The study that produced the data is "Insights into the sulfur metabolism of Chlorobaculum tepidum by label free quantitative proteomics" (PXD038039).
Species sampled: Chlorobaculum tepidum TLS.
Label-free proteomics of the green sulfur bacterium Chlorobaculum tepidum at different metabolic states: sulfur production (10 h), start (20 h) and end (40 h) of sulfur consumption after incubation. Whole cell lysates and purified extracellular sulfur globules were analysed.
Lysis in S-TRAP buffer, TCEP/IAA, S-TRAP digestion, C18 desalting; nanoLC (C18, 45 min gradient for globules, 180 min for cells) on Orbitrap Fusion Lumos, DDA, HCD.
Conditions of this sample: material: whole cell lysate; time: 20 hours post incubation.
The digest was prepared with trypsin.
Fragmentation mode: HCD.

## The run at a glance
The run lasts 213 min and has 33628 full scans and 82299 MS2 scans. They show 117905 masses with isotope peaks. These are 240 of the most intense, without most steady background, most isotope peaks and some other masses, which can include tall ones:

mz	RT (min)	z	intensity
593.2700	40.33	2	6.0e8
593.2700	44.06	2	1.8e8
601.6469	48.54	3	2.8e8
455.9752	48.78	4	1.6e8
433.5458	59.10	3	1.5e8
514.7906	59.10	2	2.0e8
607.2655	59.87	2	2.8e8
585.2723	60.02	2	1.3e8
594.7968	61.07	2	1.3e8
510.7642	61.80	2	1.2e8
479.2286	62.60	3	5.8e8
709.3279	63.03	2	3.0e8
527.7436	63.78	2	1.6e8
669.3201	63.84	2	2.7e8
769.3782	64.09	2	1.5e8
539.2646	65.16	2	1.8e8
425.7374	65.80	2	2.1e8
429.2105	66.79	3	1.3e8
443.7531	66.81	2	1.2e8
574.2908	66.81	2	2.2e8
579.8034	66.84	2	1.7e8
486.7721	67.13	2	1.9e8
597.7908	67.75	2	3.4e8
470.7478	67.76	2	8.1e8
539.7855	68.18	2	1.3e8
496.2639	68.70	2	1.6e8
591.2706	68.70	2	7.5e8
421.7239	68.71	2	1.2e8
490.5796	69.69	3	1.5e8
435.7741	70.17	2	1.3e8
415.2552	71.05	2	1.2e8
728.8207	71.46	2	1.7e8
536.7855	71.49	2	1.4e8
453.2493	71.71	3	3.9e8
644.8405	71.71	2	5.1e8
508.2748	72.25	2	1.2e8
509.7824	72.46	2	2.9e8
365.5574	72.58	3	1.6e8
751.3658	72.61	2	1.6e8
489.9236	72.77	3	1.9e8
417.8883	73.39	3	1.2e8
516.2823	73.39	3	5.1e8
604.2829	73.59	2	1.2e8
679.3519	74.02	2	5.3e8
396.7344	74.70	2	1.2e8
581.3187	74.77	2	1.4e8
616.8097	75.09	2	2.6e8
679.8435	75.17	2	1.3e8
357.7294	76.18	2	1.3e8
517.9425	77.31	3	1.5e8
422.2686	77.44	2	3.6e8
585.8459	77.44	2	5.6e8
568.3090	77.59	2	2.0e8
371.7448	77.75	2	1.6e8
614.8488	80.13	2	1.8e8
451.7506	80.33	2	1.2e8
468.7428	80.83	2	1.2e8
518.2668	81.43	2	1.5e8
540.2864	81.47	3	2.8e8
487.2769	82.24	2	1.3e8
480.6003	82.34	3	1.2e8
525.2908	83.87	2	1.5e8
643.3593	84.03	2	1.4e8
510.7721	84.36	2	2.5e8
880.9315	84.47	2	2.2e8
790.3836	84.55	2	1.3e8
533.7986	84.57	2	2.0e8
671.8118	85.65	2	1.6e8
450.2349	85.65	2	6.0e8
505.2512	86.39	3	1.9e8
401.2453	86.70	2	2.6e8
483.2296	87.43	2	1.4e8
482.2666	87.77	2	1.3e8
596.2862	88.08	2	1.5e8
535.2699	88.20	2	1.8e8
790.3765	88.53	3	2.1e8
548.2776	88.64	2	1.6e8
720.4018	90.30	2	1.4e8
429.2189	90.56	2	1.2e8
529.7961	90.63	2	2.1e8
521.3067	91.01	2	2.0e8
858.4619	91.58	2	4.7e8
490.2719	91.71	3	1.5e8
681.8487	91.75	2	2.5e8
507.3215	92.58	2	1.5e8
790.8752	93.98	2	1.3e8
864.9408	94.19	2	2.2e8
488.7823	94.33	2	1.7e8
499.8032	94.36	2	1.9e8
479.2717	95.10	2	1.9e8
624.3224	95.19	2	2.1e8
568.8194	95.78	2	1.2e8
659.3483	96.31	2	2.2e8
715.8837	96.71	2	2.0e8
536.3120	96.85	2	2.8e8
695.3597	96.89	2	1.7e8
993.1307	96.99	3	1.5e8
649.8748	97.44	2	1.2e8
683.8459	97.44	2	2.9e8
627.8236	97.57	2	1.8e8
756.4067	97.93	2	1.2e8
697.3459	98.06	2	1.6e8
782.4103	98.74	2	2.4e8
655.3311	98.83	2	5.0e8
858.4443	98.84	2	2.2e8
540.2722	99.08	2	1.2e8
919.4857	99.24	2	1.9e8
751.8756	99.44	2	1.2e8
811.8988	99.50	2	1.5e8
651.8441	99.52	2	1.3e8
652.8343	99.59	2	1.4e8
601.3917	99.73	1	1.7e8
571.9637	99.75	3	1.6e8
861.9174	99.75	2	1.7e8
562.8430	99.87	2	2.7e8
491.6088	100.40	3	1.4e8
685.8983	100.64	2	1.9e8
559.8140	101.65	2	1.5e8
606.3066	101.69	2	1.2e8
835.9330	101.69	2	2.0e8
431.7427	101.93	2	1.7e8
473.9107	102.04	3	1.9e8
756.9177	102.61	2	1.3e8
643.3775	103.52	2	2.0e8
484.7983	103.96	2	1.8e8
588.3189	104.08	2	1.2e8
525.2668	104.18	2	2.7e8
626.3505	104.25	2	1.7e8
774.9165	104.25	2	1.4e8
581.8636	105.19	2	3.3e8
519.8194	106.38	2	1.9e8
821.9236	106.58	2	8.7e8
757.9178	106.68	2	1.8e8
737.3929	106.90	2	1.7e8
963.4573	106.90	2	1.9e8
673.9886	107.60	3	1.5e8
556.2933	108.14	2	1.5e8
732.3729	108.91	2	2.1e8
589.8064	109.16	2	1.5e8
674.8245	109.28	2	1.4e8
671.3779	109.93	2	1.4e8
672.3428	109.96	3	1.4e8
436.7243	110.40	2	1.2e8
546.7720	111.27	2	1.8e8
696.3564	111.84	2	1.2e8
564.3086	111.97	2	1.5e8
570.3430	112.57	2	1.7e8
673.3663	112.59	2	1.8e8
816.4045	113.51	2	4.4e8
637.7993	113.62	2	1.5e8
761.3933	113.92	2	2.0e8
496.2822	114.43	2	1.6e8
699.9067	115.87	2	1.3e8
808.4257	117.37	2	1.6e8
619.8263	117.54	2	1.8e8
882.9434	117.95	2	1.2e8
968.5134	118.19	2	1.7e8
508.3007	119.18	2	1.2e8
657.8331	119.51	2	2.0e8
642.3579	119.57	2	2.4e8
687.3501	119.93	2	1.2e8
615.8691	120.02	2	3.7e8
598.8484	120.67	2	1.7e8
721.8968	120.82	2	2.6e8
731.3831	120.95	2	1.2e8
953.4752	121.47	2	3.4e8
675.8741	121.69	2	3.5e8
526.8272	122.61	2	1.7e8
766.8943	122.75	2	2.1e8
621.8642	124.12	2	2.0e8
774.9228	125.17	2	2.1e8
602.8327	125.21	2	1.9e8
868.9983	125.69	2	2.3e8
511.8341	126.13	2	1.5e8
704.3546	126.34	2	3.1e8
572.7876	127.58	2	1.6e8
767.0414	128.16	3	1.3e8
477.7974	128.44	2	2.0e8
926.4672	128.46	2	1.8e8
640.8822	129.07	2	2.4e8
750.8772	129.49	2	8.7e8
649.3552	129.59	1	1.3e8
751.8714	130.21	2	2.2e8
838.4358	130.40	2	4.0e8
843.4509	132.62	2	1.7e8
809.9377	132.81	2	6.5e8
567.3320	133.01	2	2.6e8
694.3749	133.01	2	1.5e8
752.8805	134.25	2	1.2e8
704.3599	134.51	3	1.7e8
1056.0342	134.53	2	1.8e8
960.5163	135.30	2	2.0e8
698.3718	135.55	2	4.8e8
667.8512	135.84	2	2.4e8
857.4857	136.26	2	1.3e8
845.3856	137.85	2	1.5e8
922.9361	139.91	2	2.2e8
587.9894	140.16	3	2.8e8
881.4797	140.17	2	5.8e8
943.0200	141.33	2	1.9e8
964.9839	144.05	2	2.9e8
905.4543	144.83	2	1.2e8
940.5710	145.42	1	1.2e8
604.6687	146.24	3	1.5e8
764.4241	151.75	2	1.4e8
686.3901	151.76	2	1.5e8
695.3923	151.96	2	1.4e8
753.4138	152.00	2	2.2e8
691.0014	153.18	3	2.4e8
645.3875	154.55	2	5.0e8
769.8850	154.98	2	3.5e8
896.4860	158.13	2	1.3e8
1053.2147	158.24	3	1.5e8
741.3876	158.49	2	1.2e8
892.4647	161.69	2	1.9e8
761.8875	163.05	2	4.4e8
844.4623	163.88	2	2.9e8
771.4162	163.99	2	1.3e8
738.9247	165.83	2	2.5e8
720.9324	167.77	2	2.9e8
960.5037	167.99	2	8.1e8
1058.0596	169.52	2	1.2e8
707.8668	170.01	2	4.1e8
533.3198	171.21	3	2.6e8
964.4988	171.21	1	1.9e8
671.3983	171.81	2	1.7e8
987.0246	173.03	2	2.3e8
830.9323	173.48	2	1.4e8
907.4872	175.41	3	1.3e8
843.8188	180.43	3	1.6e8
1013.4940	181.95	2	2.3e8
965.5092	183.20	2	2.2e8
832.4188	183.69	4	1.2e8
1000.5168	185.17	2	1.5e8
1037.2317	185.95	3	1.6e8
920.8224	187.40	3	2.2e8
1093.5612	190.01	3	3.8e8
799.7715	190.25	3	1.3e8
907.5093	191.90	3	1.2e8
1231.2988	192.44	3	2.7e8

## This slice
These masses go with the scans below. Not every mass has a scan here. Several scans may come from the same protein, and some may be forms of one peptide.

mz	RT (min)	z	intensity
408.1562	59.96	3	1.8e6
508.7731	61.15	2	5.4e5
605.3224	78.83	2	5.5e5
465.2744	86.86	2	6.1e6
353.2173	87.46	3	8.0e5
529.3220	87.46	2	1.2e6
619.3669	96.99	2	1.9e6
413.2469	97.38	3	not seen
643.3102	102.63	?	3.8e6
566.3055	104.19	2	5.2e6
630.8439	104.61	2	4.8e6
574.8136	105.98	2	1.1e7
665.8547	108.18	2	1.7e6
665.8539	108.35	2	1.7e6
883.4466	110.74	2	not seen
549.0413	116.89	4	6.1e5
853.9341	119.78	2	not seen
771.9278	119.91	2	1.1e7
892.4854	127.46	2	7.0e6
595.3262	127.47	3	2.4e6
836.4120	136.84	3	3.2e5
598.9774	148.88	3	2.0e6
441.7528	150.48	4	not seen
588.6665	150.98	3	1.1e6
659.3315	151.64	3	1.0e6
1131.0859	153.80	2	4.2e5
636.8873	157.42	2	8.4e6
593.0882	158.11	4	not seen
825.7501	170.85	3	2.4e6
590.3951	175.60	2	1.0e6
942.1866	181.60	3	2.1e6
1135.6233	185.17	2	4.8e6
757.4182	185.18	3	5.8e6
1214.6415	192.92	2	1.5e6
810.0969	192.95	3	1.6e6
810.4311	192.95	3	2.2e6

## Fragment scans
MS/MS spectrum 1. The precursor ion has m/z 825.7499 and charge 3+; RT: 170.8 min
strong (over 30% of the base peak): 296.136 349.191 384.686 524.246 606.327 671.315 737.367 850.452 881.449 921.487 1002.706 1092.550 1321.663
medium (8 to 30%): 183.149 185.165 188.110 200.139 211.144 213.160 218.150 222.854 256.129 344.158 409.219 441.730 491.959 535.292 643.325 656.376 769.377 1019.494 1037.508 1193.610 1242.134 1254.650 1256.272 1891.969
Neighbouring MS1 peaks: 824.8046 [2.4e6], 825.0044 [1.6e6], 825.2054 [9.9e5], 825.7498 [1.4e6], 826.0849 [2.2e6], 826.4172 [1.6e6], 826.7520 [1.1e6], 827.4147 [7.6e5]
Putative peptide: GTHIDFPISSVGATGNALMASVMAK
Chance of being right: 0.99
Protein: UDP-N-acetylglucosamine 1-carboxyvinyltransferase (murA, Q8KEX7)
Matched peaks: b6 (671.315) | b7^2+ (384.686) | y7 (737.367) | b8 (881.449) | y8 (850.452) | b3 (296.136) | y3 (349.191) | y6 (606.327) | b5 (524.246) | y14 (1321.663) | y9 (921.487) | y11 (1092.550) | y5 (535.292) | y2 (218.150) | b10-H2O (1037.508) | int. PI-CO (183.149) | b4 (409.219) | y12 (1193.610) | int. ATGN (344.158) | y2-H2O (200.139) | int. PI (211.144)

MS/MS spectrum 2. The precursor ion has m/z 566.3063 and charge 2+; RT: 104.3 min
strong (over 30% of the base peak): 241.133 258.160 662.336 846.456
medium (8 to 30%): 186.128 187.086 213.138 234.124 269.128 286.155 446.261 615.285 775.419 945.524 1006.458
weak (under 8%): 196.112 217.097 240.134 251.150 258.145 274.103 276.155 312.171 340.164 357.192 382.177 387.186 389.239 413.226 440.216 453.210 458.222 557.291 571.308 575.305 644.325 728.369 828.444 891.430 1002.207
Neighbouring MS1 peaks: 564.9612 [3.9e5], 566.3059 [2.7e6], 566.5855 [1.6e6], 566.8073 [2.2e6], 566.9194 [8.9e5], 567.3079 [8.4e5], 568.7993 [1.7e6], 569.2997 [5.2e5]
Putative peptide: WVALSEGLEK
Chance of being right: 0.99
Protein: Glutamate 5-kinase (proB, Q8KCG4)
Matched peaks: y8 (846.456) | a2 (258.160) | y6 (662.336) | y9 (945.524) | b2 (286.155) | y7 (775.419) | y4 (446.261) | y2-H2O (258.145) | b3 (357.192) | y5 (575.305) | y2 (276.155) | int. SEG (274.103) | y3 (389.239) | y8-H2O (828.444) | y6-H2O (644.325) | int. LSEG (387.186)
Apparently also in the isolation window: NFDDTVDYLSDHTR [z=3] - y3 (413.226) | y5 (615.285) | y6 (728.369) | y7 (891.430) | y8 (1006.458)

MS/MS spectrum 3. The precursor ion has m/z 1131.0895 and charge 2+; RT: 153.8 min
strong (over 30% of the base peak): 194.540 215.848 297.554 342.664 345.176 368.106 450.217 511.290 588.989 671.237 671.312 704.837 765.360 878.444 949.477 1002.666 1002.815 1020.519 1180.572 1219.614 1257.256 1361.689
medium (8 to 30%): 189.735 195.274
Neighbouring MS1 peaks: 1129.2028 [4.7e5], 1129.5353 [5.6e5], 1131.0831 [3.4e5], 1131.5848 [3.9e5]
Putative peptide: SLSGIGSANIAAAQAAITDVTDSK
Chance of being right: 0.90
Protein: Drug resistance protein, putative (CT0992, Q8KDQ3)
Matched peaks: y14 (1361.689) | y12 (1219.614) | y7 (765.360) | y10 (1020.519) | y4 (450.217) | b4 (345.176) | y8 (878.444) | y9 (949.477)

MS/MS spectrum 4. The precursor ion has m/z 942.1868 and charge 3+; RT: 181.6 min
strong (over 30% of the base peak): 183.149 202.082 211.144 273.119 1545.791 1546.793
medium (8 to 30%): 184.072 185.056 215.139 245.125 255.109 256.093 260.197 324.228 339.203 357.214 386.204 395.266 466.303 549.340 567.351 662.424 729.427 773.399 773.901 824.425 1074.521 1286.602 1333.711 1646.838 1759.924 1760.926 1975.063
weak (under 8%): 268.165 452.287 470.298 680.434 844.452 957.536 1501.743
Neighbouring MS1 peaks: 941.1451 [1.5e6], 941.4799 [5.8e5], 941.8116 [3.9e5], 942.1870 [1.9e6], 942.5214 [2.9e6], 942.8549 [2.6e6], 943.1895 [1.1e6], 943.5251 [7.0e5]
Putative peptide: NSALPIIAATLLTPDGTFAIDRTPDLK
Chance of being right: 0.90
Protein: UDP-N-acetylglucosamine 1-carboxyvinyltransferase (murA, Q8KEX7)
Matched peaks: b3 (273.119) | b2 (202.082) | y14 isotope (1546.793) | y14 (1545.791) | int. LP (211.144) | int. LP-CO (183.149) | y12 (1333.711) | int. LPI (324.228) | y15 (1646.838) | b3-H2O (255.109) | y16 isotope (1760.926) | int. ALPI (395.266) | y6 (729.427) | a3 (245.125) | y16 (1759.924) | y2 (260.197) | b3-NH3 (256.093) | y14^2+ isotope (773.901) | int. PIIAA (466.303) | b4 (386.204) | int. PIIAAT (567.351) | b2-NH3 (185.056) | y14^2+ (773.399) | int. TL (215.139) | y3-H2O (357.214) | b2-H2O (184.072) | y7 (844.452) | y8 (957.536)

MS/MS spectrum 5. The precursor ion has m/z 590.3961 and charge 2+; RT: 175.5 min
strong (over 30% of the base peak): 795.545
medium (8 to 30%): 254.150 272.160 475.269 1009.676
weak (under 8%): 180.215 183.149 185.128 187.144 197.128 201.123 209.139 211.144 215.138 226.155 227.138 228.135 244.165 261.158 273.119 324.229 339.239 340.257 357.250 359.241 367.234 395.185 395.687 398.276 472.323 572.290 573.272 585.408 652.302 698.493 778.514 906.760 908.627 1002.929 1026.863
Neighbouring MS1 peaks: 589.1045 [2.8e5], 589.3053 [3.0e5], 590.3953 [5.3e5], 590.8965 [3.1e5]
Putative peptide: AVTIPLLILAR
Chance of being right: 0.99
Protein: Drug resistance protein, putative (CT0992, Q8KDQ3)
Matched peaks: y7 (795.545) | b3-H2O (254.150) | b3 (272.160) | y9 (1009.676) | int. TI-CO (187.144) | y7^2+ (398.276) | y5 (585.408) | int. IP (211.144) | y8 (908.627) | int. IPL (324.229) | b4-H2O (367.234) | y4 (472.323) | y6 (698.493) | int. IP-CO (183.149) | int. VT (201.123) | y3 (359.241) | int. LA (185.128) | y7-NH3 (778.514) | int. TI-H2O (197.128) | int. TI (215.138) | a3 (244.165) | int. LLI (340.257)

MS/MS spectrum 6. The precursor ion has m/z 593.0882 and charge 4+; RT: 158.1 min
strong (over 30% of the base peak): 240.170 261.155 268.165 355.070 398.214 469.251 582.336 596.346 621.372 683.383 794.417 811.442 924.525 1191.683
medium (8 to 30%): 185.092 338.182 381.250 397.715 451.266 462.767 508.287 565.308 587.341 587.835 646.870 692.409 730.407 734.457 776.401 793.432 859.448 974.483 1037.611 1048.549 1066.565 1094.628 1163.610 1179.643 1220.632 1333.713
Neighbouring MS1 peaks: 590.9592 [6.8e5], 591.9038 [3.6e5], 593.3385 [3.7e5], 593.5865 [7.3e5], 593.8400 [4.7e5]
Putative peptide: LGITVHIANGTTPGILQTIAHGGK
Chance of being right: 0.99
Protein: Glutamate 5-kinase (proB, Q8KCG4)
Matched peaks: y12^2+ (596.346) | y7 (683.383) | y9 (924.525) | y8 (811.442) | y12 (1191.683) | y4 (398.214) | int. PGI (268.165) | y5 (469.251) | y3 (261.155) | y8-NH3 (794.417) | b6 (621.372) | y6 (582.336) | y11 (1094.628) | int. TVH (338.182) | y8-H2O (793.432) | y12-H2O^2+ (587.341) | y9^2+ (462.767) | b9-H2O^2+ (451.266) | b7 (734.457) | int. PGIL (381.250) | y13^2+ (646.870) | y10 (1037.611) | y12-NH3^2+ (587.835) | y8-NH3^2+ (397.715) | y6-NH3 (565.308)

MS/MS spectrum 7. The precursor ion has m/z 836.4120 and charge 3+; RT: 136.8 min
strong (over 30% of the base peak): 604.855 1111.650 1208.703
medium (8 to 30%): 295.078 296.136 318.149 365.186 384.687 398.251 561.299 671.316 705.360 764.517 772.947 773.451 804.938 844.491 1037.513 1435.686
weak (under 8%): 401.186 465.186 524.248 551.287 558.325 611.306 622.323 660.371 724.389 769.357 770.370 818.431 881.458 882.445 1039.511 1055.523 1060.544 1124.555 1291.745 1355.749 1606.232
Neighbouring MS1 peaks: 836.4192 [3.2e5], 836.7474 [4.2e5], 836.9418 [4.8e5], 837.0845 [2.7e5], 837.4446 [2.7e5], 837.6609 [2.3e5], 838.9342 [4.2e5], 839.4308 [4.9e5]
Against scan 1, the neutral mass is about 31.99 Da heavier. Shared peaks include that scan's b3, b5, b6, b7^2+ and b8. Shifted by that mass: scan 1's y7 to 769.357, y8 to 882.445, y11 to 1124.555.
Putative peptide: GTHIDFPISSVGATGNALM[+15.9949]ASVM[+15.9949]AK
Chance of being right: 0.99
Protein: UDP-N-acetylglucosamine 1-carboxyvinyltransferase (murA, Q8KEX7)
Matched peaks: b6 (671.316) | y15-NH3 (1435.686) | b3 (296.136) | y3 (365.186) | b7^2+ (384.687) | b10-H2O (1037.513) | y7-CH4SO (705.360) | y7 (769.357) | b8 (881.458) | y11-CH4SO (1060.544) | b5 (524.248) | y16^2+ (770.370) | b10 (1055.523) | y8 (882.445) | y11 (1124.555) | y6-CH4SO (558.325) | y5 (551.287) | y6 (622.323)
Apparently also in the isolation window: GLM[+15.9949]M[+15.9949]PPGLALVAVSER [z=2] - b3 (318.149) | b4 (465.186) | y5 (561.299) | y6 (660.371) | y7 (773.451) | y8 (844.491) | y11 (1111.650) | y12 (1208.703)

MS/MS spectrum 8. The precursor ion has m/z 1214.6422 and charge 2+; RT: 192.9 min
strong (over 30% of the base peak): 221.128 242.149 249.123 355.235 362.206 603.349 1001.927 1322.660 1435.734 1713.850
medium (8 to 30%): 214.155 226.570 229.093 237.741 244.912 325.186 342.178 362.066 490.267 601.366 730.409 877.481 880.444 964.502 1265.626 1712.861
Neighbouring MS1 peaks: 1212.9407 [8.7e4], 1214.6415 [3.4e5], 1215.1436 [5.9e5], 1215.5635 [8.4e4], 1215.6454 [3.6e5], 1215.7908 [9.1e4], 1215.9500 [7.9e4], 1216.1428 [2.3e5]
Putative peptide: TFIQLLNYLGAETSFENNLLK
Chance of being right: 0.99
Protein: UDP-N-acetylglucosamine 1-carboxyvinyltransferase (murA, Q8KEX7)
Matched peaks: b2 (249.123) | y12 (1322.660) | a2 (221.128) | int. IQ (242.149) | int. IQL (355.235) | b3 (362.206) | y13 (1435.734) | b5 (603.349) | y7 (877.481) | b4 (490.267) | y8 (964.502) | int. IQ-CO (214.155) | y11 (1265.626) | y15 (1712.861) | y5 (601.366) | int. NN (229.093) | int. NNL (342.178) | y6 (730.409)

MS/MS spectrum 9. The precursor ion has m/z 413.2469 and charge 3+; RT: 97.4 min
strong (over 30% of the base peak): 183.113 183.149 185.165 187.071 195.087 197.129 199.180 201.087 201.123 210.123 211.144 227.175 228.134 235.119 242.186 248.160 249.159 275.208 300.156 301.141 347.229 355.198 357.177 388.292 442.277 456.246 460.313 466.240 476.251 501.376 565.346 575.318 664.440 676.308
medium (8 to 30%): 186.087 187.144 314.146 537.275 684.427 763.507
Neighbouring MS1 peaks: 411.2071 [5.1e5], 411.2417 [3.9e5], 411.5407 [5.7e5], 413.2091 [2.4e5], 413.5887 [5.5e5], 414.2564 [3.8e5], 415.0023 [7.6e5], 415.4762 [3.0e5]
Putative peptide: HGITGAQLLVTK
Chance of being right: 0.99
Protein: Glutamate 5-kinase (proB, Q8KCG4)
Matched peaks: b5 (466.240) | y2 (248.160) | b2 (195.087) | y3 (347.229) | y4 (460.313) | b6 (537.275) | y6-NH3 (684.427)
Apparently also in the isolation window: FKAEVYILKK [z=3] - y2 (275.208) | y3 (388.292) | b4 (476.251) | y4 (501.376) | b5 (575.318) | y5 (664.440) | y6 (763.507)

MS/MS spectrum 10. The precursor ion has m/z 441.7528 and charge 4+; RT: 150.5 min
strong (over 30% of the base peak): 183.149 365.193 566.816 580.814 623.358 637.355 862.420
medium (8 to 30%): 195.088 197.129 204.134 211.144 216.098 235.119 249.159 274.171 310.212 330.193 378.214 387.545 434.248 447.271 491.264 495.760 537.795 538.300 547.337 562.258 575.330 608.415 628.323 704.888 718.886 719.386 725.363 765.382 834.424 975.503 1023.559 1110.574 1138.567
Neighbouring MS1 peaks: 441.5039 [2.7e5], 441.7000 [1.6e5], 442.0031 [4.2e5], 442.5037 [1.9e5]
Putative peptide: GLKPVIHYDHLYLVP
Chance of being right: 0.90
Protein: Glutamate 5-kinase (proB, Q8KCG4)
Matched peaks: b10^2+ (580.814) | b11^2+ (637.355) | y9-H2O (1138.567) | b9 (1023.559) | b10^3+ (387.545) | b12^2+ isotope (719.386) | int. PVIHYD (725.363) | b12^2+ (718.886) | y2-H2O (197.129) | b6 (608.415) | int. PVIH (447.271) | y3-H2O (310.212) | b7^3+ (249.159)

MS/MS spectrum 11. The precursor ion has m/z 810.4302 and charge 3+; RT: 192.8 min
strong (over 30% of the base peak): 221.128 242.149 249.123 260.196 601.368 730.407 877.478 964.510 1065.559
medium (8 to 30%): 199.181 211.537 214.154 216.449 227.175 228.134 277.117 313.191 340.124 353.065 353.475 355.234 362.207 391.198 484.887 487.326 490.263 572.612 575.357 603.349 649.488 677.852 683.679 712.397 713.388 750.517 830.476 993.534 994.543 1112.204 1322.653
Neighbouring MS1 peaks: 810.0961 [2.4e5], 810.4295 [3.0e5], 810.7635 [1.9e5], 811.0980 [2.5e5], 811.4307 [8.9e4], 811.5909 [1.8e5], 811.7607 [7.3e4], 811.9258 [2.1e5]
Putative peptide: TFIQLLNYLGAETSFENNLLK isolated at M+1
Chance of being right: 0.99
Protein: UDP-N-acetylglucosamine 1-carboxyvinyltransferase (murA, Q8KEX7)
Matched peaks: a2 (221.128) | y7 (877.478) | b2 (249.123) | int. IQ (242.149) | y9 (1065.559) | y8 (964.510) | y6 (730.407) | y5 (601.368) | y2 (260.196) | int. LN (228.134) | b8 isotope (994.543) | int. LL-CO (199.181) | int. LNY (391.198) | y12 (1322.653) | b5 (603.349) | y4 (487.326) | b8 (993.534) | int. IQL (355.234) | b7 (830.476) | b3 (362.207) | y6-H2O (712.397) | int. IQ-CO (214.154) | int. LL (227.175) | b4 (490.263) | a5 (575.357) | int. FE (277.117) | y6-NH3 (713.388)

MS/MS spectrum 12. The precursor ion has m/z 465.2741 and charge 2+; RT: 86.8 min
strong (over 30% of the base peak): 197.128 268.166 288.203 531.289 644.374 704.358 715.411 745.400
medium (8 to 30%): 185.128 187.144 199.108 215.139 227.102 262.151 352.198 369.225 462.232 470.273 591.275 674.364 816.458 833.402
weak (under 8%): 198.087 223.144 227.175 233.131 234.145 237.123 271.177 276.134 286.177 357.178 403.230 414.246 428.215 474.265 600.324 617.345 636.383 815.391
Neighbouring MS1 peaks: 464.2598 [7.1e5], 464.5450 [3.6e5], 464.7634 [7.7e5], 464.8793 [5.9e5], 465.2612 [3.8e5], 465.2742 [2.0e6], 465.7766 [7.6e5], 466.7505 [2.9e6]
Putative peptide: LTALGADIR
Chance of being right: 0.99
Protein: UDP-N-acetylglucosamine 1-carboxyvinyltransferase (murA, Q8KEX7)
Matched peaks: y2 (288.203) | y7 (715.411) | y5 (531.289) | b2-H2O (197.128) | y6 (644.374) | b3-H2O (268.166) | a2 (187.144) | int. AL (185.128) | y8 (816.458) | b2 (215.139) | y2-NH3 (271.177) | b3 (286.177) | int. LGAD (357.178) | y3 (403.230) | y4 (474.265)

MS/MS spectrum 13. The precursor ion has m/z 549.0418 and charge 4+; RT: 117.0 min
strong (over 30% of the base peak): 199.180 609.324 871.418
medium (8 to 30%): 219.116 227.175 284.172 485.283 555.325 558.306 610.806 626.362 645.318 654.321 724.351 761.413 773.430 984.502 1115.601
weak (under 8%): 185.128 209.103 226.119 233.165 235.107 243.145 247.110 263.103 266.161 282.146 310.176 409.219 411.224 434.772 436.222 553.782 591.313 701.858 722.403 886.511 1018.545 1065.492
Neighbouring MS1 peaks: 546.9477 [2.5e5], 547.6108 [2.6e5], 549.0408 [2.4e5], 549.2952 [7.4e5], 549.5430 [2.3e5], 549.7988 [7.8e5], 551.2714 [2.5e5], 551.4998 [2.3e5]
Putative peptide: KNPESVVHTNNSLFASLAHK
Chance of being right: 0.90
Protein: Drug resistance protein, putative (CT0992, Q8KDQ3)
Matched peaks: y7 (773.430) | y6 (626.362) | b12^2+ (654.321) | y5 (555.325) | b11^2+ (610.806) | y2 (284.172) | b12-H2O^2+ (645.318) | b10^2+ (553.782) | b2 (243.145) | b2-NH3 (226.119) | y2-H2O (266.161) | int. SLAH (409.219) | b13-H2O^2+ (701.858) | y8 (886.511)
Apparently also in the isolation window: LLFDPTTYK [z=2] - b2 (227.175) | y2 (310.176) | y3 (411.224) | y5 (609.324) | y6 (724.351) | y7 (871.418) | y8 (984.502)

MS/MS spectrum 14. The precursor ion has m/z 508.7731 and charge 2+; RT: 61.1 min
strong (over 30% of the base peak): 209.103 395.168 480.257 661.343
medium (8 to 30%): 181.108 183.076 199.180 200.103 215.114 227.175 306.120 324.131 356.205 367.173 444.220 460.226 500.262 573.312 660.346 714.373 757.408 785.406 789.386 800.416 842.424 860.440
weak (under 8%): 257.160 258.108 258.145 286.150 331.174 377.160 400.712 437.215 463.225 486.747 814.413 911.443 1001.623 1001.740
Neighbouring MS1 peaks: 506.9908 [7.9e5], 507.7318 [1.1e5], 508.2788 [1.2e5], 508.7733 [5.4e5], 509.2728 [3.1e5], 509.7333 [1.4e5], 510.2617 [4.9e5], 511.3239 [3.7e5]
Putative peptide: none found

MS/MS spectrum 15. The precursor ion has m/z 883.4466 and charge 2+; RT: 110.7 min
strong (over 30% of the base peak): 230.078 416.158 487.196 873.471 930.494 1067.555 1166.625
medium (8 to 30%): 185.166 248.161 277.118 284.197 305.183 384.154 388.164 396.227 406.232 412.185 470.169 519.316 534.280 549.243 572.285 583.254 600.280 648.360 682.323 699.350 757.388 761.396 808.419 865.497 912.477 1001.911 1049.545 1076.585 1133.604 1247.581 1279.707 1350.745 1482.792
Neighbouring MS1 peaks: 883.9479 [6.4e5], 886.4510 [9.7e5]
Putative peptide: DNWALVHGPQELTGTK
Chance of being right: 0.99
Protein: UDP-N-acetylglucosamine 1-carboxyvinyltransferase (murA, Q8KEX7)
Matched peaks: y9 (930.494) | y10 (1067.555) | b4 (487.196) | b3 (416.158) | y8 (873.471) | b2 (230.078) | y11 (1166.625) | y4 (406.232) | b5 (600.280) | y10^2+ (534.280) | b4-NH3 (470.169) | y10-H2O (1049.545) | y12 (1279.707) | y3 (305.183) | y5 (519.316) | b5-NH3 (583.254) | a5 (572.285) | y13 (1350.745) | y9-H2O (912.477) | y6 (648.360) | b6-NH3 (682.323) | b11 (1247.581) | int. ALV (284.197) | y2 (248.161) | b6 (699.350) | int. GPQE (412.185) | a3 (388.164)

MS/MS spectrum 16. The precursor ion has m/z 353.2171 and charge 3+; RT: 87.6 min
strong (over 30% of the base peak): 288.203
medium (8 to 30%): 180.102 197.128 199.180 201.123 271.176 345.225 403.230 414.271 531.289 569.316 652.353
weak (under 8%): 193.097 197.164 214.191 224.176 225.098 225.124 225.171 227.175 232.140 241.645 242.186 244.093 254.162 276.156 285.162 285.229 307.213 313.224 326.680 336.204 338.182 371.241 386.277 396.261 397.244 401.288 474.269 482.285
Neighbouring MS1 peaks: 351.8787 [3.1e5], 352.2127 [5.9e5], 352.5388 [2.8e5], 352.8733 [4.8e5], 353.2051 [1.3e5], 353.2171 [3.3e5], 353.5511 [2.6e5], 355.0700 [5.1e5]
Against scan 12, the neutral mass is about 128.10 Da heavier. The peaks in common include that scan's y2, y3, y4 and y5. Shifted by that mass: that scan's b3 to 414.271 (b4 here).
Putative peptide: KLTALGADIR
Chance of being right: 0.99
Protein: UDP-N-acetylglucosamine 1-carboxyvinyltransferase (murA, Q8KEX7)
Matched peaks: y2 (288.203) | y5 (531.289) | b4 (414.271) | y3 (403.230) | y2-NH3 (271.176) | a4 (386.277) | b4-H2O (396.261) | b2 (242.186) | int. GAD (244.093) | b2-H2O (224.176) | a2 (214.191) | b4-NH3 (397.244) | y4 (474.269)

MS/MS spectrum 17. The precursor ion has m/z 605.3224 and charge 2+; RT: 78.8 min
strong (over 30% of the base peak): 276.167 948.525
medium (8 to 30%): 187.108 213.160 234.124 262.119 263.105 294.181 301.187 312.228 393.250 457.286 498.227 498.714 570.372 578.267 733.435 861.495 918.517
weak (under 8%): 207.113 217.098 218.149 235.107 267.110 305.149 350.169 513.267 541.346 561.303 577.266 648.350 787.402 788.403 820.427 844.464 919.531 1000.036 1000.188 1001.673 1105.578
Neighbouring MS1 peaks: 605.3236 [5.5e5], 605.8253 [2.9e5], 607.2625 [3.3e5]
Putative peptide: NFSQYIRPGK
Chance of being right: 0.99
Protein: Glutamate 5-kinase (proB, Q8KCG4)
Matched peaks: y8 (948.525) | a2 (234.124) | y7 (861.495) | y6 (733.435) | b2 (262.119) | y5 (570.372) | y4 (457.286) | y3 (301.187) | y2-NH3 (187.108) | y7-NH3 (844.464)

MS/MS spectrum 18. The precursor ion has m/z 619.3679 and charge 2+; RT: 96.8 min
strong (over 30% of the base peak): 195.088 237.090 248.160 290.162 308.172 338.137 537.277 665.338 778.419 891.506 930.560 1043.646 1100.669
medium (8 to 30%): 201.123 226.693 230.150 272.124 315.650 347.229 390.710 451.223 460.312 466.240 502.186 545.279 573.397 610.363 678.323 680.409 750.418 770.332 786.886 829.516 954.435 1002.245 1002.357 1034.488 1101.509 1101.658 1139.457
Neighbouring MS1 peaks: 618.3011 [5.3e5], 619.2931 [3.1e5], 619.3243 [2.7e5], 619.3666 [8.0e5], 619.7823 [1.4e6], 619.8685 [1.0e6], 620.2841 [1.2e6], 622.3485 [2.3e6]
The same neutral mass as scan 9, in a different charge state. The peaks in common include that scan's b2, b5, b6, y2, y3 and y4.
Putative peptide: HGITGAQLLVTK
Chance of being right: 0.99
Protein: Glutamate 5-kinase (proB, Q8KCG4)
Matched peaks: y2 (248.160) | b7 (665.338) | b8 (778.419) | b2 (195.088) | b9 (891.506) | y11 (1100.669) | y9 (930.560) | b3-H2O (290.162) | y10 (1043.646) | b3 (308.172) | b6 (537.277) | y3 (347.229) | int. VT (201.123) | y4 (460.312) | y2-H2O (230.150) | b5 (466.240) | p-H2O^2+ (610.363) | y8 (829.516) | y5 (573.397)

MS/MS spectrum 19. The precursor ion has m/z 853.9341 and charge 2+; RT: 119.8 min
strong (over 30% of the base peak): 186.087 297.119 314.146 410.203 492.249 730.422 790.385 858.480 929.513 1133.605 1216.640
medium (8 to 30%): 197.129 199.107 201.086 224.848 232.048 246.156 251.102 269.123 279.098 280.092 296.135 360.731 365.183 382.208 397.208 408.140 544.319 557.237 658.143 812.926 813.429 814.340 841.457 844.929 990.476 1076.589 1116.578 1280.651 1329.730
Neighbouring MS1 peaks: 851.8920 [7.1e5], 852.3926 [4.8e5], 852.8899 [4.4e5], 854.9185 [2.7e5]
Putative peptide: QGQIM[+15.9949]GFAQSVNALAR
Chance of being right: 0.99
Protein: Drug resistance protein, putative (CT0992, Q8KDQ3)
Matched peaks: b3-NH3 (297.119) | y11 (1133.605) | y9 (929.513) | y12-CH4SO (1216.640) | y7 (730.422) | b3 (314.146) | b2 (186.087) | b4-NH3 (410.203) | y8 (858.480) | y5 (544.319) | y13-CH4SO (1329.730) | y10 (1076.589) | y2 (246.156) | b3-H2O (296.135) | b5-NH3 (557.237) | p-H2O^2+ (844.929) | y8-NH3 (841.457) | y11-NH3 (1116.578) | y12 (1280.651)

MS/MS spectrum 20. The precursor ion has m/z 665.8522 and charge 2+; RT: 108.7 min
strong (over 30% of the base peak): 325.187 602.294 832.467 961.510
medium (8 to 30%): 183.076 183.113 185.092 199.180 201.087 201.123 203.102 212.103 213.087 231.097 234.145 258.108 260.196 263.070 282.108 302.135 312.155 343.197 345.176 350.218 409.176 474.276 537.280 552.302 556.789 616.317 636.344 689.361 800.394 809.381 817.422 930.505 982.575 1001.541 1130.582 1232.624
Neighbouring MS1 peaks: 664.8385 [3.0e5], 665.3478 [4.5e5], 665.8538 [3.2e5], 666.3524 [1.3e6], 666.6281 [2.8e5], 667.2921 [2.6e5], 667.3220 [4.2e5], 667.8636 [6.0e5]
Putative peptide: VTEVRPEPFEK
Chance of being right: 0.70
Protein: Uncharacterized protein (CT0789, Q8KEA0), if the peptide is right
Matched peaks: b2 (201.123) | b2-H2O (183.113) | y9 (1130.582) | y8 (1001.541) | b3-H2O (312.155) | y10^2+ (616.317) | y9-H2O^2+ (556.789)
Apparently also in the isolation window: EAGIEPVVSQFR [z=2] - b2 (201.087) | b3 (258.108) | y4 (537.280) | y5 (636.344) | y7 (832.467) | y8 (961.510)

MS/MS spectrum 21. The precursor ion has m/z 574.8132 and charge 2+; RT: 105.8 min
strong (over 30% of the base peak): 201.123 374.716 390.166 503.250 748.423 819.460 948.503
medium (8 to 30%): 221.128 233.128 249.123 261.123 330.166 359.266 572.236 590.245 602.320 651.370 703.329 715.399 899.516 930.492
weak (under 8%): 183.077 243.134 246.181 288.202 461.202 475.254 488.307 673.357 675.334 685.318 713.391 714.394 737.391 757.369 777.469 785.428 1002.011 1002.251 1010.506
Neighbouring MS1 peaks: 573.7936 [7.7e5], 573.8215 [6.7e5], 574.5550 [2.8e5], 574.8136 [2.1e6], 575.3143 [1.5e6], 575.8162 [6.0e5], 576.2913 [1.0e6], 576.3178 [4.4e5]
Putative peptide: SIEAPYELVK
Chance of being right: 0.99
Protein: UDP-N-acetylglucosamine 1-carboxyvinyltransferase (murA, Q8KEX7)
Matched peaks: y6 (748.423) | y8 (948.503) | b2 (201.123) | int. PYE (390.166) | int. PYEL (503.250) | y7 (819.460) | y6^2+ (374.716) | b3 (330.166) | y8-H2O (930.492) | y3 (359.266) | int. PYELV (602.320) | int. PY (261.123) | int. PY-CO (233.128) | y5 (651.370) | int. EAPY (461.202) | int. IE (243.134) | y4 (488.307) | y2 (246.181)

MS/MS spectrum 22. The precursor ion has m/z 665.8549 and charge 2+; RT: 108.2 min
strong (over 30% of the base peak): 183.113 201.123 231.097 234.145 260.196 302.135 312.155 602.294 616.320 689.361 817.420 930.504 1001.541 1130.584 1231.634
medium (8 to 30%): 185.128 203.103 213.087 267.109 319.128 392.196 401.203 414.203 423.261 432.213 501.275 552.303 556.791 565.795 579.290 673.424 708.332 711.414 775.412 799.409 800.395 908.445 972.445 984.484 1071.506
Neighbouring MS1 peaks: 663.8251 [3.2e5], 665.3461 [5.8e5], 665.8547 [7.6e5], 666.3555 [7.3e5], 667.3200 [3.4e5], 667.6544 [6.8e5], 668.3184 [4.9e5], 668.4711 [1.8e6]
Putative peptide: VTEVRPEPFEK
Chance of being right: 0.45
Protein: Uncharacterized protein (CT0789, Q8KEA0), if the peptide is right
Matched peaks: y8 (1001.541) | y9 (1130.584) | b2 (201.123) | b2-H2O (183.113) | y10^2+ (616.320) | b3-H2O (312.155) | y10 (1231.634) | y8^2+ (501.275) | y9^2+ (565.795) | y9-H2O^2+ (556.791)

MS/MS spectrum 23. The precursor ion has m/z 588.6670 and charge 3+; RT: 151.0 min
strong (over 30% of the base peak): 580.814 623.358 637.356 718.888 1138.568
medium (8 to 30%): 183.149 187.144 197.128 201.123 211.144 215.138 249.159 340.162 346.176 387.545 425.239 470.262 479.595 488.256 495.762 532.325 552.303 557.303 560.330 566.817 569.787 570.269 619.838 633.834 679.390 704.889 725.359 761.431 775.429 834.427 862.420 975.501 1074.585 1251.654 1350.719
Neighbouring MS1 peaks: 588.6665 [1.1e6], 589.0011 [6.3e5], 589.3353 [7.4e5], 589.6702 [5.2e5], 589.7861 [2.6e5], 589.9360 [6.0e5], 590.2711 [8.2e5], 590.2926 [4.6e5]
The same neutral mass as scan 10, in a different charge state. Shared peaks include scan 10's b10^2+, b11^2+ and b12^2+.
Putative peptide: GLKPVIHYDHLYLVP
Chance of being right: 0.90
Protein: Glutamate 5-kinase (proB, Q8KCG4)
Matched peaks: b11^2+ (637.356) | b10^2+ (580.814) | b12^2+ (718.888) | y9-H2O (1138.568) | b13^2+ (775.429) | y10-H2O (1251.654) | y2 (215.138) | y9-H2O^2+ (569.787) | y2-H2O (197.128) | int. PVIHYD (725.359) | y11-H2O (1350.719)

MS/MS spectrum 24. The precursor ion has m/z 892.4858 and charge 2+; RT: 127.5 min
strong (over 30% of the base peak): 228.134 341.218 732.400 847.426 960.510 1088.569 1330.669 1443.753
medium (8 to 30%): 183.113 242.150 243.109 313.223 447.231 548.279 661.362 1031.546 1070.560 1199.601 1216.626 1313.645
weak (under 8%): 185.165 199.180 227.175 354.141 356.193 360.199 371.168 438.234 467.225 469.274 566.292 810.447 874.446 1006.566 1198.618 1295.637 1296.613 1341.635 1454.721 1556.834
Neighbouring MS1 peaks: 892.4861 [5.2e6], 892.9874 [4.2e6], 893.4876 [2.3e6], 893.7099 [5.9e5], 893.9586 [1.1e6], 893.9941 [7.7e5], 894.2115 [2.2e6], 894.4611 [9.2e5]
Putative peptide: GAVIINQGAIDALTSGQR
Chance of being right: 0.99
Protein: Glutamate 5-kinase (proB, Q8KCG4)
Matched peaks: y11 (1088.569) | b3 (228.134) | y13 (1330.669) | y7 (732.400) | y14 (1443.753) | y8 (847.426) | b4 (341.218) | y9 (960.510) | y12 (1216.626) | a4 (313.223) | y5 (548.279) | y10 (1031.546) | y13-NH3 (1313.645) | y12-NH3 (1199.601) | y4 (447.231) | y6 (661.362) | int. NQ (243.109) | int. GAI (242.150) | y11-H2O (1070.560) | int. II-CO (199.180) | y3 (360.199) | int. INQ (356.193) | y15 (1556.834) | int. NQGA (371.168) | y12-H2O (1198.618) | int. IINQ (469.274) | int. II (227.175)

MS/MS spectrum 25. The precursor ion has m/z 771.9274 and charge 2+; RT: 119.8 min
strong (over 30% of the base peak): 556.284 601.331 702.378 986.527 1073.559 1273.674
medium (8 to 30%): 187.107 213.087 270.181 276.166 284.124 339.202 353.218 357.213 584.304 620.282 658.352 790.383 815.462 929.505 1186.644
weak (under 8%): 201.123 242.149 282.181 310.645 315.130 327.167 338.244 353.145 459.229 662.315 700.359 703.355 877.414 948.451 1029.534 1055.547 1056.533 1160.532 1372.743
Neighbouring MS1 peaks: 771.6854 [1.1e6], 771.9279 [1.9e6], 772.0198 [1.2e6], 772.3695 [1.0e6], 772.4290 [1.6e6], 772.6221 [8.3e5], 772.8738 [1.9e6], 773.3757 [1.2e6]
Putative peptide: GIVSLSGNLTPVETR
Chance of being right: 0.99
Protein: Glutamate 5-kinase (proB, Q8KCG4)
Matched peaks: y10 (1073.559) | y5 (601.331) | y9 (986.527) | y12 (1273.674) | y6 (702.378) | y2 (276.166) | y11 (1186.644) | y7 (815.462) | b4-H2O (339.202) | y8 (929.505) | int. VS (187.107) | b3 (270.181) | y5-NH3 (584.304) | b4 (357.213) | y10-H2O (1055.547) | int. SL (201.123) | y10-NH3 (1056.533) | y13 (1372.743)

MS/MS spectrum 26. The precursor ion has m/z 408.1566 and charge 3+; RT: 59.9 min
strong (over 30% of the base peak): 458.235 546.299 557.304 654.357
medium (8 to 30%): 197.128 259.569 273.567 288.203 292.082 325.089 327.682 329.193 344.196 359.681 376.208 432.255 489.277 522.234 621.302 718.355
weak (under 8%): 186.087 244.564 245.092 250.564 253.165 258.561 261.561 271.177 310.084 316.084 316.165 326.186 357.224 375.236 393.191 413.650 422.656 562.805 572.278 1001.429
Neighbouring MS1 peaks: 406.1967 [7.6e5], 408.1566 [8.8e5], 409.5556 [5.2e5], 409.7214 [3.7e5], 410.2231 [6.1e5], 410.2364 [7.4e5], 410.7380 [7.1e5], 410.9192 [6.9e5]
Putative peptide: unidentified

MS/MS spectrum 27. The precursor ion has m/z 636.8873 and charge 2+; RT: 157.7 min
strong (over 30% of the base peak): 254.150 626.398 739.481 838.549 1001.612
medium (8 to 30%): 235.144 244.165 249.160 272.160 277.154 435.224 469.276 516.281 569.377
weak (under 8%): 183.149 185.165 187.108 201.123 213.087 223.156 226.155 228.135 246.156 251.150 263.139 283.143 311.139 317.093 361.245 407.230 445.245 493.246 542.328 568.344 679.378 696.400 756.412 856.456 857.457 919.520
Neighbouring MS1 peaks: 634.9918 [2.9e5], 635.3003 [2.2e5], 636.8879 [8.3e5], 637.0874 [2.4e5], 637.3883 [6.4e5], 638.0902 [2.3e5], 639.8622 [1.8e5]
Putative peptide: ASIYVLGPLLAR
Chance of being right: 0.99
Protein: UDP-N-acetylglucosamine 1-carboxyvinyltransferase (murA, Q8KEX7)
Matched peaks: y7 (739.481) | y6 (626.398) | y8 (838.549) | y9 (1001.612) | b3-H2O (254.150) | y5 (569.377) | a3 (244.165) | b3 (272.160) | int. IY (277.154) | int. IY-CO (249.160) | b4 (435.224) | int. YV-CO (235.144) | b5-H2O (516.281) | int. YV (263.139) | int. SI (201.123) | a4 (407.230) | y2 (246.156)

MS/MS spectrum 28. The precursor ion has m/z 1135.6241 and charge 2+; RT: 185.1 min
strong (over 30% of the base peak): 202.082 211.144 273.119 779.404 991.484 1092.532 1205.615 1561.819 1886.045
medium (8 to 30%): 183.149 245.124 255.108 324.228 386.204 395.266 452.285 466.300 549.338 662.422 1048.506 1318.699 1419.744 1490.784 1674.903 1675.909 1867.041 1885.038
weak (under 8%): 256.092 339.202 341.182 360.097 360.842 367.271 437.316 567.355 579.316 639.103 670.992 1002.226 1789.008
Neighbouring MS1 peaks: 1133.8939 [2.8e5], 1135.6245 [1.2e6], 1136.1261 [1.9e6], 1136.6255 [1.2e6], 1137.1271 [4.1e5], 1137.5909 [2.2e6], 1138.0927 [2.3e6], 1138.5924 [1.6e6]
Against scan 4, the neutral mass is about 554.30 Da lighter. Recurring here: that scan's b2, b3 and b4. Moved by the same mass: scan 4's y12 to 779.404 (y7 here), y14 to 991.484 (y9 here), y15 to 1092.532 (y10 here), y16 to 1205.615 (y11 here).
Putative peptide: NSALPIIAATLLTPDGTFAIDR
Chance of being right: 0.99
Protein: UDP-N-acetylglucosamine 1-carboxyvinyltransferase (murA, Q8KEX7)
Matched peaks: y7 (779.404) | b3 (273.119) | b2 (202.082) | y9 (991.484) | y18 isotope (1886.045) | y11 (1205.615) | int. LP (211.144) | y10 (1092.532) | y15 (1561.819) | y13 (1419.744) | int. LPI (324.228) | y18 (1885.038) | y14 (1490.784) | int. LP-CO (183.149) | y16 isotope (1675.909) | y12 (1318.699) | b3-H2O (255.108) | int. ALPI (395.266) | b4 (386.204) | y16 (1674.903) | a3 (245.124) | int. PIIAA (466.300) | y18-H2O (1867.041) | b6-NH3 (579.316) | b3-NH3 (256.092)

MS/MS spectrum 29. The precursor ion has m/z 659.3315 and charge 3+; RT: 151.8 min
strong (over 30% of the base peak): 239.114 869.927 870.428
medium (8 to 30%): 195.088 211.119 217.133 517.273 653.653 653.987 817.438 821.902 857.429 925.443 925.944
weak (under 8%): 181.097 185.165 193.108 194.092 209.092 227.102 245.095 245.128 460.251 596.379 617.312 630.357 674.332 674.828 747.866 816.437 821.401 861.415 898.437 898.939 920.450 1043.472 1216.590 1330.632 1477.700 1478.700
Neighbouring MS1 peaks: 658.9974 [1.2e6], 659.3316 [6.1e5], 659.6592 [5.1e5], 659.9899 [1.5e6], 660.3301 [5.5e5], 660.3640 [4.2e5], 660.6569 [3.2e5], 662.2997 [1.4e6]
Putative peptide: no confident match

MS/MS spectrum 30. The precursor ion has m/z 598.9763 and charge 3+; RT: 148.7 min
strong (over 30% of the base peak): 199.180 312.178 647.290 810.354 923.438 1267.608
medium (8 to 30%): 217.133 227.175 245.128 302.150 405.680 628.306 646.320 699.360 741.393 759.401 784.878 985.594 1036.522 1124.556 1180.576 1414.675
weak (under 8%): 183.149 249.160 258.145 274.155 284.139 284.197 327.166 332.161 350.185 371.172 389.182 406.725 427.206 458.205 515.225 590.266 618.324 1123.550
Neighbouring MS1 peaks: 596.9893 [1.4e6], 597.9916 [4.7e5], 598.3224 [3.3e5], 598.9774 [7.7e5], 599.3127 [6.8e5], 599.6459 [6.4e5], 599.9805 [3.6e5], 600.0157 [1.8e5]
Putative peptide: ILGPFSGSILYGYDHR
Chance of being right: 0.99
Protein: Drug resistance protein, putative (CT0992, Q8KDQ3)
Matched peaks: y2 (312.178) | y6 (810.354) | a2 (199.180) | y5 (647.290) | y7 (923.438) | y11 (1267.608) | y10 (1180.576) | b2 (227.175) | y8 (1036.522) | int. PF-CO (217.133) | y14^2+ (784.878) | b8-H2O (741.393) | int. GPF (302.150) | y12 (1414.675) | y9 isotope (1124.556) | int. PF (245.128) | y6^2+ (405.680) | b8 (759.401) | y9 (1123.550) | b3 (284.197) | y4 (590.266) | y3 (427.206) | int. GPFS (389.182) | int. GSI (258.145) | int. PFS (332.161)

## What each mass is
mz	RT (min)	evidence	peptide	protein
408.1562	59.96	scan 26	unlabelled	-
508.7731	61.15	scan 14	unlabelled	-
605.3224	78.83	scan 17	NFSQYIRPGK	proB
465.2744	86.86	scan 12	LTALGADIR	murA
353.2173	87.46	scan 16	KLTALGADIR	murA
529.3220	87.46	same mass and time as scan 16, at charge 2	KLTALGADIR	murA
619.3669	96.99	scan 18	HGITGAQLLVTK	proB
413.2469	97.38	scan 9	HGITGAQLLVTK	proB
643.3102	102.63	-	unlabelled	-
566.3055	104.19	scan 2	WVALSEGLEK	proB
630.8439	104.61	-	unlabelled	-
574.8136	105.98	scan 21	SIEAPYELVK	murA
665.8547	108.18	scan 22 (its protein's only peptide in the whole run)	VTEVRPEPFEK (only a guess)	Uncharacterized protein (Q8KEA0), if the peptide is right (rests on one peptide)
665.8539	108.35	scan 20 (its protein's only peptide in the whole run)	VTEVRPEPFEK (uncertain)	Uncharacterized protein (Q8KEA0), if the peptide is right (rests on one peptide)
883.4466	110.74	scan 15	DNWALVHGPQELTGTK	murA
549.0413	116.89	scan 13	KNPESVVHTNNSLFASLAHK	Drug resistance protein, putative (Q8KDQ3)
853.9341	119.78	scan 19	QGQIM[+15.9949]GFAQSVNALAR	Drug resistance protein, putative (Q8KDQ3)
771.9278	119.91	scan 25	GIVSLSGNLTPVETR	proB
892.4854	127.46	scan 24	GAVIINQGAIDALTSGQR	proB
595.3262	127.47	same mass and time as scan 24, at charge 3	GAVIINQGAIDALTSGQR	proB
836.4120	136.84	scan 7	GTHIDFPISSVGATGNALM[+15.9949]ASVM[+15.9949]AK	murA
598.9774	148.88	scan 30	ILGPFSGSILYGYDHR	Drug resistance protein, putative (Q8KDQ3)
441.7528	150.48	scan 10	GLKPVIHYDHLYLVP	proB
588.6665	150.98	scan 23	GLKPVIHYDHLYLVP	proB
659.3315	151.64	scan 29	unlabelled	-
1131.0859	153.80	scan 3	SLSGIGSANIAAAQAAITDVTDSK	Drug resistance protein, putative (Q8KDQ3)
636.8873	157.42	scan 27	ASIYVLGPLLAR	murA
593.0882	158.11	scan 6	LGITVHIANGTTPGILQTIAHGGK	proB
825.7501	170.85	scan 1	GTHIDFPISSVGATGNALMASVMAK	murA
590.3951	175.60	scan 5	AVTIPLLILAR	Drug resistance protein, putative (Q8KDQ3)
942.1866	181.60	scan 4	NSALPIIAATLLTPDGTFAIDRTPDLK	murA
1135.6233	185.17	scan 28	NSALPIIAATLLTPDGTFAIDR	murA
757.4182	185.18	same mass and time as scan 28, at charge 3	NSALPIIAATLLTPDGTFAIDR	murA
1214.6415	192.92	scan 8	TFIQLLNYLGAETSFENNLLK	murA
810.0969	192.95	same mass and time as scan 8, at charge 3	TFIQLLNYLGAETSFENNLLK	murA
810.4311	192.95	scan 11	TFIQLLNYLGAETSFENNLLK isolated at M+1	murA

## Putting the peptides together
- Scans 1, 4, 7, 8, 11, 12, 15, 16, 21, 27 and 28: 9 peptides of UDP-N-acetylglucosamine 1-carboxyvinyltransferase (murA, Q8KEX7). These scans cover residues 23-49, 53-73, 81-90, 94-105, 156-180, 351-366 and 407-416 of its 424 residues.
- Scans 2, 6, 9, 10, 17, 18, 23, 24 and 25: 7 peptides of Glutamate 5-kinase (proB, Q8KCG4). These scans cover residues 62-76, 98-109, 198-207, 228-251, 268-295 and 347-361 of its 361 residues.
- Scans 3, 5, 13, 19 and 30: 5 peptides of Drug resistance protein, putative (CT0992, Q8KDQ3). These scans cover residues 89-123, 194-213 and 355-386 of its 422 residues.